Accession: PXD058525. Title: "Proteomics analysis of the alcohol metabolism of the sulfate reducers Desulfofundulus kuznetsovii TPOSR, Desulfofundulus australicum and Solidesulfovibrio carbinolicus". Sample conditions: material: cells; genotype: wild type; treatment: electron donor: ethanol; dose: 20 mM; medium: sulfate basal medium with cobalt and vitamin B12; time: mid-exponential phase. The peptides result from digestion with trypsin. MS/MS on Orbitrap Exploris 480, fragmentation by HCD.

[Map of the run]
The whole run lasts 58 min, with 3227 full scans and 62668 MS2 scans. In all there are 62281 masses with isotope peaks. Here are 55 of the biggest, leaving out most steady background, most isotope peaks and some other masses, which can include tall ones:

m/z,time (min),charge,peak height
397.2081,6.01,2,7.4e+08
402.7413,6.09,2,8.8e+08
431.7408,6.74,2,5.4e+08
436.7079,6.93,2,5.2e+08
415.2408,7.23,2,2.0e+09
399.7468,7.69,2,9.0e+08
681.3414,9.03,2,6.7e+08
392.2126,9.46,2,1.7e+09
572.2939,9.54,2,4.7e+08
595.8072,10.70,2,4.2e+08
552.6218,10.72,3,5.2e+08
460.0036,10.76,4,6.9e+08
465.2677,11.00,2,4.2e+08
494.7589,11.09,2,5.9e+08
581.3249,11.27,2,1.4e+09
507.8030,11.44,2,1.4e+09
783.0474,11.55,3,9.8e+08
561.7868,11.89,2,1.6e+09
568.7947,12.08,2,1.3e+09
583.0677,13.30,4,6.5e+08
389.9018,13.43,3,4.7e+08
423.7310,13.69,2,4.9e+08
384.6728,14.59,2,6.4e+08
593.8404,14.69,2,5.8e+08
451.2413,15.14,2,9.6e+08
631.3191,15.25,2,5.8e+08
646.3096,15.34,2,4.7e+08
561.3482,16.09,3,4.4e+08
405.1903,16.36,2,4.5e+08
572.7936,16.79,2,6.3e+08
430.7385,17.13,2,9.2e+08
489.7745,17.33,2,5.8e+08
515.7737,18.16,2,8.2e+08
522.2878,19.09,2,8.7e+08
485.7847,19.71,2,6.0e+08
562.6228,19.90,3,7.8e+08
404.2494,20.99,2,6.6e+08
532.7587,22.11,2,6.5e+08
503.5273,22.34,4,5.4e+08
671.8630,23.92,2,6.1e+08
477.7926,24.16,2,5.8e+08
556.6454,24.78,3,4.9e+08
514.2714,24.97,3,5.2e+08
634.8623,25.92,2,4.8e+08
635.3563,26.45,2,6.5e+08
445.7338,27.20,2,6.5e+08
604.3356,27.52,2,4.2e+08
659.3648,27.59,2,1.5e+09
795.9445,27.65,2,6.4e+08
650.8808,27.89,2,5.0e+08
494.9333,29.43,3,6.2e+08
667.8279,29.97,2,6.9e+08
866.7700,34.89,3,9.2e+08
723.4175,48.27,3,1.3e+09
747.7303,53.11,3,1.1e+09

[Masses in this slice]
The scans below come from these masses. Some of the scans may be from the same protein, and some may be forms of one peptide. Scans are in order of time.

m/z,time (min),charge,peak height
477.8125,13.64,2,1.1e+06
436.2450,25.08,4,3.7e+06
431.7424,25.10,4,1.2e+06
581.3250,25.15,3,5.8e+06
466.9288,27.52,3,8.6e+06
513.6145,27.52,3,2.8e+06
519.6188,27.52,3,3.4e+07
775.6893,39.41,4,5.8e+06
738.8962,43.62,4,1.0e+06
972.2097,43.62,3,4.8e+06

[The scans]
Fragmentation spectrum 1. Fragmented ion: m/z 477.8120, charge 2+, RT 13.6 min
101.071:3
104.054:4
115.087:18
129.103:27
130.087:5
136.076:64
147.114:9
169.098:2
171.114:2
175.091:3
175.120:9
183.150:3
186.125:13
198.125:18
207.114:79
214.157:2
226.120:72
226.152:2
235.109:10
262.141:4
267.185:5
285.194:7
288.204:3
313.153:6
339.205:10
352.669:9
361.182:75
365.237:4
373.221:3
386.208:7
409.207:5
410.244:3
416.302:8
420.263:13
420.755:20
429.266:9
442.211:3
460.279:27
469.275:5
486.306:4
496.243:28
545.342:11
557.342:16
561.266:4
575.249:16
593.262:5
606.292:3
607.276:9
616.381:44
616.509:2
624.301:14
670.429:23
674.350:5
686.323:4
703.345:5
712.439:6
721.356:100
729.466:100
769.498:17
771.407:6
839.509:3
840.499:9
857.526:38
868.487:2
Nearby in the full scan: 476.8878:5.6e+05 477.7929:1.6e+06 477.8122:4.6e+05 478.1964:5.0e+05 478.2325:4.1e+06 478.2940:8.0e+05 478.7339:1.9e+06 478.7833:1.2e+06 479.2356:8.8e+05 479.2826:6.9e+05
Best match: GKVIALPTR [90%]
Source protein: Small ribosomal subunit protein uS4 (rpsD, A0A4P6HSP9, Solidesulfovibrio carbinolicus)
Labelled peaks: b2-NH3+ = 169.098, y1+ = 175.120, b2+ = 186.125, b3-H2O+ = 267.185, b3+ = 285.194, y3+ = 373.221, y4-NH3+ = 469.275, y4+ = 486.306, y5+ = 557.342, y6+ = 670.429, y7+ = 769.498
Likely interfering peptide: AYPQSFDK (2+, m/z 478.23): y1+ = 147.114, b2+ = 235.109, y2+ = 262.141, y3+ = 409.207, y4+ = 496.243, y5+ = 624.301, y6+ = 721.356

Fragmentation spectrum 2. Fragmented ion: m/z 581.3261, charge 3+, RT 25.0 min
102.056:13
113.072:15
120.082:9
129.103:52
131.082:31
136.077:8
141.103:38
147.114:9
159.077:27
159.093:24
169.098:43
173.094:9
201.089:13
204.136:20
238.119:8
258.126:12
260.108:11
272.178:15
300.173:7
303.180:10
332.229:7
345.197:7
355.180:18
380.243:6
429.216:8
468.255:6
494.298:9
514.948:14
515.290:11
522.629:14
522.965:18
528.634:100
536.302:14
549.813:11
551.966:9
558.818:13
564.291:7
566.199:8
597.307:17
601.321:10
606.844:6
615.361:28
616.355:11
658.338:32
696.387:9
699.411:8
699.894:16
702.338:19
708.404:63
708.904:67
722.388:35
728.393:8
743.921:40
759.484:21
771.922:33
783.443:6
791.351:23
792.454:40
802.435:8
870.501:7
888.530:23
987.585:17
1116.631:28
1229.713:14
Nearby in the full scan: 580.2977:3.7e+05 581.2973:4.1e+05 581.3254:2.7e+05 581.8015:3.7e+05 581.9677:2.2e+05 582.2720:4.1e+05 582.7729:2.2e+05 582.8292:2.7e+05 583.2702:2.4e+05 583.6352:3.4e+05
Best match: GTPAWLEVEGEKLKGK [99%]
Source protein: Small ribosomal subunit protein uS4 (rpsD, A0A4P6HSP9, Solidesulfovibrio carbinolicus)
Labelled peaks: immonium E = 102.056, y1-H2O+ = 129.103, a2+ = 131.082, y1+ = 147.114, b2+ = 159.077, immonium W = 159.093, y2+ = 204.136, b3-H2O+ = 238.119, y3+ = 332.229, int(PAW) = 355.180, y7++ = 380.243, int(WLE) = 429.216, y9++ = 494.298, y14+++ = 528.634, y10-H2O++ = 549.813, y10++ = 558.818, int(PAWLE) = 597.307, y11-NH3++ = 606.844, y11++ = 615.361, y12-NH3++ = 699.894, y12++ = 708.404, y12++ M+1 = 708.904, y13++ = 743.921, y7+ = 759.484, y14-H2O++ = 783.443, y14++ = 792.454, y8-H2O+ = 870.501, y8+ = 888.530, y9+ = 987.585, y10+ = 1116.631, y11+ = 1229.713

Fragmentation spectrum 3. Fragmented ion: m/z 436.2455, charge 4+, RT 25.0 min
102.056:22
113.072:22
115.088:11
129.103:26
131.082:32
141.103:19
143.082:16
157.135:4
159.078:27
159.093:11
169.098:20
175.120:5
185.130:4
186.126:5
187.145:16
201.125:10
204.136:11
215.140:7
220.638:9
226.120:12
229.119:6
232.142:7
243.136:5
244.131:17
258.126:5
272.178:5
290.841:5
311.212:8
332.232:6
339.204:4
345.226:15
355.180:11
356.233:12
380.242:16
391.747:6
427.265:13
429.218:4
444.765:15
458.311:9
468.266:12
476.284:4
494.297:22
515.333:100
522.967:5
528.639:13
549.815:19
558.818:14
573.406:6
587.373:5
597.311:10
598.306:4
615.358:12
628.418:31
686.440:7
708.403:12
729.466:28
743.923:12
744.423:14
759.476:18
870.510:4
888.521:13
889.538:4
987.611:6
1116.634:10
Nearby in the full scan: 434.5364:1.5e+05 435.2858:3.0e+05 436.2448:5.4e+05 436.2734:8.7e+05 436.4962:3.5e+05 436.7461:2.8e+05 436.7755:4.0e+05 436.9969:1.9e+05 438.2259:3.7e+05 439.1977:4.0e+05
Same neutral mass as scan 2, at another charge and at about the same time. Recurring here: that scan's y8+, y9++, y10+, y10++, y11++, y12++, y13++ and y14+++.
Best match: GTPAWLEVEGEKLKGK [99%]
Source protein: Small ribosomal subunit protein uS4 (rpsD, A0A4P6HSP9, Solidesulfovibrio carbinolicus)
Labelled peaks: immonium E = 102.056, y1-H2O+ = 129.103, a2+ = 131.082, b2+ = 159.078, immonium W = 159.093, y2-H2O+ = 186.126, y2+ = 204.136, y3+ = 332.232, int(PAW) = 355.180, y7++ = 380.242, int(WLE) = 429.218, y8++ = 444.765, int(PAWL) = 468.266, y9++ = 494.297, y14+++ = 528.639, y10-H2O++ = 549.815, y10++ = 558.818, y5+ = 573.406, int(PAWLE) = 597.311, y11++ = 615.358, y12++ = 708.403, y13++ = 743.923, y13++ M+1 = 744.423, y7+ = 759.476, y8-H2O+ = 870.510, y8+ = 888.521, y10+ = 1116.634
Likely interfering peptide: AATLGILGR (2+, m/z 436.27): b2+ = 143.082, y1+ = 175.120, y2+ = 232.142, b3+ = 244.131, y3+ = 345.226, y4+ = 458.311, y5+ = 515.333, y6+ = 628.418, y7+ = 729.466

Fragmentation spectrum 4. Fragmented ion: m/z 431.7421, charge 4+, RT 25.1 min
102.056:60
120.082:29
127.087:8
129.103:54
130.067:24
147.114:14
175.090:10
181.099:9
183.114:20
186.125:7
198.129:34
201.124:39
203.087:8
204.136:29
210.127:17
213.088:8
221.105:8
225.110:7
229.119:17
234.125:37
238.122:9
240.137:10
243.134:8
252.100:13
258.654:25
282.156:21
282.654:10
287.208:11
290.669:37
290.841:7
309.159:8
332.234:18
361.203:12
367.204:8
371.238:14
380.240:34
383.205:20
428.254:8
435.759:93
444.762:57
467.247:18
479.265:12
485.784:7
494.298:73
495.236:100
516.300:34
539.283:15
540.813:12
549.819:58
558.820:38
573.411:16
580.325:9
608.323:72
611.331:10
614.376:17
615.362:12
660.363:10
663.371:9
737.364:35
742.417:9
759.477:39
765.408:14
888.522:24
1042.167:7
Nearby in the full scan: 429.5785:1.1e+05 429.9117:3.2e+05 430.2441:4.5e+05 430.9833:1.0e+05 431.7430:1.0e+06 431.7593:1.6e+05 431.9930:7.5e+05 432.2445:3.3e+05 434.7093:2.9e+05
Against scan 3, the neutral mass is about 18.01 Da lighter. Recurring here: scan 3's y5+, y7+, y7++, y8+, y8++, y9++, y10++ and y11++.
Best match: GT[Dehydrated]PAWLEVEGEKLKGK [80%]
Source protein: Small ribosomal subunit protein uS4 (rpsD, A0A4P6HSP9, Solidesulfovibrio carbinolicus), if the peptide is right
Labelled peaks: immonium E = 102.056, y1-H2O+ = 129.103, y1+ = 147.114, int(T[Dehydrated]P) = 181.099, y2-H2O+ = 186.125, int(EV-CO) = 201.124, y2+ = 204.136, a3+ = 210.127, int(EV) = 229.119, b3+ = 238.122, int(LE) = 243.134, y5++ = 287.208, b4+ = 309.159, y3+ = 332.234, y7-H2O++ = 371.238, y7++ = 380.240, int(GEKL) = 428.254, y8-H2O++ = 435.759, y8++ = 444.762, y9-NH3++ = 485.784, y9++ = 494.298, b5+ = 495.236, y10-H2O++ = 549.819, y10++ = 558.820, y5+ = 573.411, a6+ = 580.325, b6+ = 608.323, y11++ = 615.362, b7+ = 737.364, y7+ = 759.477, y8+ = 888.522

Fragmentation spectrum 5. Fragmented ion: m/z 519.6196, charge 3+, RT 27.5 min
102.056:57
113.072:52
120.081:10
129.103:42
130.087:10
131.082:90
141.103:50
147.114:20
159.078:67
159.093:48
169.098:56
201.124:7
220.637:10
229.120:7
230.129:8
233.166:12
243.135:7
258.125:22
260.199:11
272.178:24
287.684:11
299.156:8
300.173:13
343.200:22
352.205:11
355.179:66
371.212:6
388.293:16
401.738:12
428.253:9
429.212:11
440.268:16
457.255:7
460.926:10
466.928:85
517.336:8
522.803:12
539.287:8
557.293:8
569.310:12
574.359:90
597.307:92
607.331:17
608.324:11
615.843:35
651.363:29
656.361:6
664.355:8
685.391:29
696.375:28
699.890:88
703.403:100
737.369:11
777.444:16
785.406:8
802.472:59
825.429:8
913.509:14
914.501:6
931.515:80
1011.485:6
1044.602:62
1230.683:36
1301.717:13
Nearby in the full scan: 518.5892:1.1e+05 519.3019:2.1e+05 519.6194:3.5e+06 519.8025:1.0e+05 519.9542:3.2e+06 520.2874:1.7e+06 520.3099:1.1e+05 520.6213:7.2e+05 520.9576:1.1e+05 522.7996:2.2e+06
Against scan 3, this peptide measures about 185.12 Da lighter. The peaks in common include scan 3's b2+. Shifted by that mass, divided by the ion's charge: scan 3's y3+ to 147.114 (y1+ here), y5+ to 388.293 (y3+ here), y7+ to 574.359 (y5+ here), y7++ to 287.684 (y5++ here), y8+ to 703.403 (y6+ here).
Best match: GTPAWLEVEGEKLK [99%]
Source protein: Small ribosomal subunit protein uS4 (rpsD, A0A4P6HSP9, Solidesulfovibrio carbinolicus)
Labelled peaks: immonium E = 102.056, y1-H2O+ = 129.103, y1-NH3+ = 130.087, a2+ = 131.082, int(PA-CO) = 141.103, y1+ = 147.114, b2+ = 159.078, immonium W = 159.093, int(PA) = 169.098, int(EV-CO) = 201.124, int(EV) = 229.120, int(AW-CO) = 230.129, int(LE) = 243.135, int(AW) = 258.125, y2+ = 260.199, int(WL-CO) = 272.178, y5++ = 287.684, int(WL) = 300.173, y6-H2O++ = 343.200, y6++ = 352.205, int(PAW) = 355.179, int(AWL) = 371.212, y3+ = 388.293, y7++ = 401.738, int(GEKL) = 428.253, y8-H2O++ = 457.255, y12+++ = 466.928, y4+ = 517.336, y9++ = 522.803, y5+ = 574.359, int(PAWLE) = 597.307, y10-NH3++ = 607.331, b6-H2O+ = 608.324, y10++ = 615.843, y11++ = 651.363, y6-H2O+ = 685.391, int(PAWLEV) = 696.375, y12++ = 699.890, y6+ = 703.403, b7-H2O+ = 737.369, y7+ = 802.472, y8-H2O+ = 913.509, y8+ = 931.515, y9+ = 1044.602, y10+ = 1230.683, y11+ = 1301.717

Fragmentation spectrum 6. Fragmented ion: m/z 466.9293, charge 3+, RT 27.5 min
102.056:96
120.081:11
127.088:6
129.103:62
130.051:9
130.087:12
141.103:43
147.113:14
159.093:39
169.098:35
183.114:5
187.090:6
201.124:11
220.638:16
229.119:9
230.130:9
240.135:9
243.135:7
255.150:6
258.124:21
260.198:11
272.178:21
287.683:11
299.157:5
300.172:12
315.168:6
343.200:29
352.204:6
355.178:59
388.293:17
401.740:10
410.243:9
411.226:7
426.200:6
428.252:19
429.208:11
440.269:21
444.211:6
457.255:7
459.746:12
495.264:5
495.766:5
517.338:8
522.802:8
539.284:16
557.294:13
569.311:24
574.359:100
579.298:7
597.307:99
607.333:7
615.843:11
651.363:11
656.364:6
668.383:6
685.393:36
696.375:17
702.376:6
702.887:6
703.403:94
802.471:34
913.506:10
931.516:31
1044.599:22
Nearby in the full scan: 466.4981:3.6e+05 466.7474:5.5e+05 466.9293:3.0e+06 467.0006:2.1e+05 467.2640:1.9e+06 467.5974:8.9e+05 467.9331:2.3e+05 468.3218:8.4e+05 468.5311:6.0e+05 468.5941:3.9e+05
Relative to scan 5, this peptide measures about 158.07 Da lighter. The two peak together, so the shorter may have broken off the longer in the ion source. The peaks in common include that scan's y6++, y7+, y7++, y8+, y9+, y9++, y10++ and y11++.
Best match: PAWLEVEGEKLK [99%]
Source protein: Small ribosomal subunit protein uS4 (rpsD, A0A4P6HSP9, Solidesulfovibrio carbinolicus)
Labelled peaks: immonium E = 102.056, y1-H2O+ = 129.103, y1-NH3+ = 130.087, a2+ = 141.103, y1+ = 147.113, immonium W = 159.093, b2+ = 169.098, int(EV-CO) = 201.124, int(EV) = 229.119, int(AW-CO) = 230.130, int(LE) = 243.135, int(AW) = 258.124, y2+ = 260.198, int(WL-CO) = 272.178, y5++ = 287.683, int(WL) = 300.172, int(GEK) = 315.168, y6-H2O++ = 343.200, y6++ = 352.204, b3+ = 355.178, y3+ = 388.293, y7++ = 401.740, int(GEKL) = 428.252, int(EGEK) = 444.211, y8-H2O++ = 457.255, y4+ = 517.338, y9++ = 522.802, a5+ = 569.311, y5+ = 574.359, b5-H2O+ = 579.298, b5+ = 597.307, y10-NH3++ = 607.333, y10++ = 615.843, y11++ = 651.363, a6+ = 668.383, y6-H2O+ = 685.393, b6+ = 696.375, y6+ = 703.403, y7+ = 802.471, y8-H2O+ = 913.506, y8+ = 931.516, y9+ = 1044.599

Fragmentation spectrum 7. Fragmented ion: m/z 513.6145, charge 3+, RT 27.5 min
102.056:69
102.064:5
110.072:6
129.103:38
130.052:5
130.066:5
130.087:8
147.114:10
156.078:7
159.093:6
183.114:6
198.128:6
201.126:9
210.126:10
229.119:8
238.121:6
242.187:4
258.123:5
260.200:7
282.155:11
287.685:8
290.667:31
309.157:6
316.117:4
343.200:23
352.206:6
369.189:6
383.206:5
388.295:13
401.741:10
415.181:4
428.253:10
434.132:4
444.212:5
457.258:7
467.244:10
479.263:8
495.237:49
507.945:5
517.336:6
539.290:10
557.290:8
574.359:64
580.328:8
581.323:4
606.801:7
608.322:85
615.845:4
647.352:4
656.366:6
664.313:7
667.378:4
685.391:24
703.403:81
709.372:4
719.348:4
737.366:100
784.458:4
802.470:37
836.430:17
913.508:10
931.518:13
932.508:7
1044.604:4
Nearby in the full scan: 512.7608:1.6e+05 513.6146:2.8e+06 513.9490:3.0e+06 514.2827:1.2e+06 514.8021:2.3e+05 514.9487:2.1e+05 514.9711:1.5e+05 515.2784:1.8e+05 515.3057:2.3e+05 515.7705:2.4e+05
Relative to scan 5, the neutral mass is about 18.02 Da lighter. Recurring here: that scan's y5++, y6+, y6++, y7+, y7++, y8+, y9+ and y10++.
Best match: GT[Dehydrated]PAWLEVEGEKLK [85%]
Source protein: Small ribosomal subunit protein uS4 (rpsD, A0A4P6HSP9, Solidesulfovibrio carbinolicus)
Labelled peaks: immonium E = 102.056, y1-H2O+ = 129.103, y1-NH3+ = 130.087, y1+ = 147.114, immonium W = 159.093, int(EV-CO) = 201.126, a3+ = 210.126, int(EV) = 229.119, b3+ = 238.121, y2-H2O+ = 242.187, int(AW) = 258.123, y2+ = 260.200, y5++ = 287.685, b4+ = 309.157, int(EGE) = 316.117, y6-H2O++ = 343.200, y6++ = 352.206, y3+ = 388.295, y7++ = 401.741, int(GEKL) = 428.253, int(EGEK) = 444.212, y8-H2O++ = 457.258, a5+ = 467.244, b5+ = 495.237, prec-NH3+++ = 507.945, y4+ = 517.336, y5+ = 574.359, a6+ = 580.328, b6+ = 608.322, y10++ = 615.845, y6-H2O+ = 685.391, y6+ = 703.403, a7+ = 709.372, b7-H2O+ = 719.348, b7+ = 737.366, y7-H2O+ = 784.458, y7+ = 802.470, b8+ = 836.430, y8-H2O+ = 913.508, y8+ = 931.518, y9+ = 1044.604

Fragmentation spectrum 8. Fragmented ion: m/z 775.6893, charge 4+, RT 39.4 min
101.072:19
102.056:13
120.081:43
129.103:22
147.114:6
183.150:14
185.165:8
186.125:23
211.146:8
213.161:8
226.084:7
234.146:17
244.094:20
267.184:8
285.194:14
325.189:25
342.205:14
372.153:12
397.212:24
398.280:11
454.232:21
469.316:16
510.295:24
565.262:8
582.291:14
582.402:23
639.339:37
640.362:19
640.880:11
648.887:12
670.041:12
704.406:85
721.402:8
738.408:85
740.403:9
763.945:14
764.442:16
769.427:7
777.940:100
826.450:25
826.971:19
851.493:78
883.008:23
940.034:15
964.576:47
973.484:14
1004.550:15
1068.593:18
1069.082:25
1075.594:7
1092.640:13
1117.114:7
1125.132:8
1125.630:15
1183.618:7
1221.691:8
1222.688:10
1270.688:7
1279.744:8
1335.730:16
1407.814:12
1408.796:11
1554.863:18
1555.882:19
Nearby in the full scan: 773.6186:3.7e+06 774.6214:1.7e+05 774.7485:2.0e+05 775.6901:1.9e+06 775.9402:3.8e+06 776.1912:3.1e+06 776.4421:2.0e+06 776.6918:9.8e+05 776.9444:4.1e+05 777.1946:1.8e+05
Best match: GKVIALPTREDVQFPINEQLIVELYSK [99%]
Source protein: Small ribosomal subunit protein uS4 (rpsD, A0A4P6HSP9, Solidesulfovibrio carbinolicus)
Labelled peaks: immonium Q = 101.072, immonium E = 102.056, immonium F = 120.081, y1-H2O+ = 129.103, y1+ = 147.114, int(LP-CO) = 183.150, int(VI-CO) = 185.165, b2+ = 186.125, int(LP) = 211.146, int(VI) = 213.161, int(NE-H2O) = 226.084, y2+ = 234.146, int(NE) = 244.094, b3-H2O+ = 267.184, b3+ = 285.194, int(PIN) = 325.189, int(IVE) = 342.205, int(NEQ) = 372.153, y3+ = 397.212, b4+ = 398.280, int(PINE) = 454.232, b5+ = 469.316, y4+ = 510.295, int(PINEQ) = 582.291, b6+ = 582.402, y5+ = 639.339, b18+++ = 670.041, b13++ = 704.406, y6+ = 738.408, b14-NH3++ = 769.427, b14++ = 777.940, y7+ = 851.493, b16++ = 883.008, b17++ = 940.034, y8+ = 964.576, b18++ = 1004.550, b19++ = 1068.593, y9+ = 1092.640, b20++ = 1125.132, b20++ M+1 = 1125.630, y10+ = 1221.691, b22-NH3++ = 1222.688, b12+ = 1279.744, y11+ = 1335.730, b13+ = 1407.814, b14+ = 1554.863

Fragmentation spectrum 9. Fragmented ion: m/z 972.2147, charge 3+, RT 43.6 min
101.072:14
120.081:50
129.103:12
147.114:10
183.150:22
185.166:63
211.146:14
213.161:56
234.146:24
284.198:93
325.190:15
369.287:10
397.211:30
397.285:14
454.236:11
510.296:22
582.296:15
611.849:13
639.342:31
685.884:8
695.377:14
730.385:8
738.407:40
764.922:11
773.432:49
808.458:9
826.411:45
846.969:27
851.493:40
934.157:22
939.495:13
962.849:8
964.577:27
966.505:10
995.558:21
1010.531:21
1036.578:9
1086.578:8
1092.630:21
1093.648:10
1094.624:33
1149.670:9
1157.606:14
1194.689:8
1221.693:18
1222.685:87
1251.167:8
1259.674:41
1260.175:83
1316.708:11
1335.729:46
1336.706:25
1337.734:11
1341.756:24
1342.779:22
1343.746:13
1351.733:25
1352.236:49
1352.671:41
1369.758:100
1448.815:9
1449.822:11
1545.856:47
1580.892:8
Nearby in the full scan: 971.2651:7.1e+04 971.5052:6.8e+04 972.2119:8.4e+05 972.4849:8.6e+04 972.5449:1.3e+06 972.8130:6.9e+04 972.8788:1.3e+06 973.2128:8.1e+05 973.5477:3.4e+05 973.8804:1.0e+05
Against scan 8, this peptide measures about 185.11 Da lighter. Recurring here: scan 8's y4+, y5+, y6+, y7+, y8+, y9+, y10+ and y11+. Shifted by that mass, divided by the ion's charge: scan 8's b12+ to 1094.624 (b10+ here), b13+ to 1222.685 (b11+ here), b13++ to 611.849 (b11++ here), b14+ to 1369.758 (b12+ here).
Best match: VIALPTREDVQFPINEQLIVELYSK [90%]
Source protein: Small ribosomal subunit protein uS4 (rpsD, A0A4P6HSP9, Solidesulfovibrio carbinolicus)
Labelled peaks: immonium Q = 101.072, immonium F = 120.081, y1-H2O+ = 129.103, y1+ = 147.114, int(LP-CO) = 183.150, a2+ = 185.166, int(LP) = 211.146, b2+ = 213.161, y2+ = 234.146, b3+ = 284.198, int(PIN) = 325.190, a4+ = 369.287, y3+ = 397.211, b4+ = 397.285, int(PINE) = 454.236, y4+ = 510.296, int(PINEQ) = 582.296, b11++ = 611.849, y5+ = 639.342, int(PINEQL) = 695.377, y6+ = 738.407, y13-NH3++ = 764.922, y13++ = 773.432, y14++ = 846.969, y7+ = 851.493, y8+ = 964.577, b9+ = 995.558, y9+ = 1092.630, b10+ = 1094.624, a11+ = 1194.689, y10+ = 1221.693, b11+ = 1222.685, y21-NH3++ = 1251.167, y21++ = 1259.674, y21++ M+1 = 1260.175, y11+ = 1335.729, a12+ = 1341.756, y23++ = 1351.733, y23++ M+1 = 1352.236, b12+ = 1369.758, y12+ = 1448.815, y12+ M+1 = 1449.822, y13+ = 1545.856

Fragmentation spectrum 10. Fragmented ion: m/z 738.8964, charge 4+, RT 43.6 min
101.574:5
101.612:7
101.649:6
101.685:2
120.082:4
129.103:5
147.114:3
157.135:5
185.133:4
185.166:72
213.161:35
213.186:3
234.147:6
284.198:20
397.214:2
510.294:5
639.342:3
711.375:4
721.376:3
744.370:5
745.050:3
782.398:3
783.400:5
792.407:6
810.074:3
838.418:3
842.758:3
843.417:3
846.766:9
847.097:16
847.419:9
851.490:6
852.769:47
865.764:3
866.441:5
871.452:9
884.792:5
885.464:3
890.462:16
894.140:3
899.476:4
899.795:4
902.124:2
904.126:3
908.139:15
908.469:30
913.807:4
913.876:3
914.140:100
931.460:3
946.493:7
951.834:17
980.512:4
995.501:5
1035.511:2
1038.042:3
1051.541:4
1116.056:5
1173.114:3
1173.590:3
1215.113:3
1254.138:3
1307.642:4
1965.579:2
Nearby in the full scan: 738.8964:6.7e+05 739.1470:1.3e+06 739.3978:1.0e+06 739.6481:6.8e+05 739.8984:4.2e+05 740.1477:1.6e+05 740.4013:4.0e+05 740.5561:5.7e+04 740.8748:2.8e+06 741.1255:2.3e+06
Best match: VIALPTREDVQFPINEQLIVELYSK, carrying a calcium ion in place of two protons (+37.947 Da) at an undetermined site [40%]
Source protein: Small ribosomal subunit protein uS4 (rpsD, A0A4P6HSP9, Solidesulfovibrio carbinolicus), if the peptide is right
Labelled peaks: immonium F = 120.082, y1-H2O+ = 129.103, y1+ = 147.114, a2+ = 185.166, b2+ = 213.161, y2+ = 234.147, b3+ = 284.198, y3+ = 397.214, y4+ = 510.294, y5+ = 639.342, y6-NH3+ = 721.376, y13-H2O++ = 783.400, y13++ = 792.407, y7+ = 851.490, y21+++ = 852.769, y22+++ = 890.462, y23+++ = 914.140, y24+++ = 951.834, b18++ = 1051.541

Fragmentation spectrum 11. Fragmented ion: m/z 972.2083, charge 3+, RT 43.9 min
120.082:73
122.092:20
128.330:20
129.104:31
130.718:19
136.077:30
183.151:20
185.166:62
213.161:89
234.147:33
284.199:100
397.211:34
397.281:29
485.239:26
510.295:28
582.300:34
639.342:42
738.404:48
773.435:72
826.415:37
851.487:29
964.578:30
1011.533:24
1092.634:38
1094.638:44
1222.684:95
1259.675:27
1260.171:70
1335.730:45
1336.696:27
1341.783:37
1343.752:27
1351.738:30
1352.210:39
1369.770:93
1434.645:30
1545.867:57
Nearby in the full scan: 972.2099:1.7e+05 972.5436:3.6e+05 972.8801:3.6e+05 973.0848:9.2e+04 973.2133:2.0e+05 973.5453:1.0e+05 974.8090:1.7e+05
The same precursor as scan 9 and at about the same time. The peaks in common include that scan's y7+, y8+, y9+, y11+, y13+, y13++, y21++ and y23++.
Best match: VIALPTREDVQFPINEQLIVELYSK [99%]
Source protein: Small ribosomal subunit protein uS4 (rpsD, A0A4P6HSP9, Solidesulfovibrio carbinolicus)
Labelled peaks: immonium F = 120.082, y1-H2O+ = 129.104, immonium Y = 136.077, a2+ = 185.166, b2+ = 213.161, y2+ = 234.147, b3+ = 284.199, y3+ = 397.211, b4+ = 397.281, int(INEQ) = 485.239, y4+ = 510.295, y5+ = 639.342, y6+ = 738.404, y13++ = 773.435, y7+ = 851.487, y8+ = 964.578, y9+ = 1092.634, b10+ = 1094.638, b11+ = 1222.684, y21++ = 1259.675, y21++ M+1 = 1260.171, y11+ = 1335.730, y23++ = 1351.738, b12+ = 1369.770, y13+ = 1545.867

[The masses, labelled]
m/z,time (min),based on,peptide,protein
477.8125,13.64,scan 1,GKVIALPTR,rpsD
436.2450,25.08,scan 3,GTPAWLEVEGEKLKGK,rpsD
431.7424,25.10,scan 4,GT[Dehydrated]PAWLEVEGEKLKGK (uncertain),"rpsD, if the peptide is right"
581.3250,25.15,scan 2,GTPAWLEVEGEKLKGK,rpsD
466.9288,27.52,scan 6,PAWLEVEGEKLK,rpsD
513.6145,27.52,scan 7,GT[Dehydrated]PAWLEVEGEKLK,rpsD
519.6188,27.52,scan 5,GTPAWLEVEGEKLK,rpsD
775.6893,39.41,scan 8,GKVIALPTREDVQFPINEQLIVELYSK,rpsD
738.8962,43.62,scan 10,VIALPTREDVQFPINEQLIVELYSK with a calcium ion in place of two protons (+37.947 Da); the site is not settled (only a guess),"rpsD, if the peptide is right"
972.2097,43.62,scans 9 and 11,VIALPTREDVQFPINEQLIVELYSK,rpsD

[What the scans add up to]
- Scans 1, 2, 3, 5, 6, 7, 8, 9 and 11: 6 peptides of Small ribosomal subunit protein uS4 (rpsD, A0A4P6HSP9, Solidesulfovibrio carbinolicus). These scans cover residues 168-208 of its 208 residues. Scans 4 and 10 may belong here too.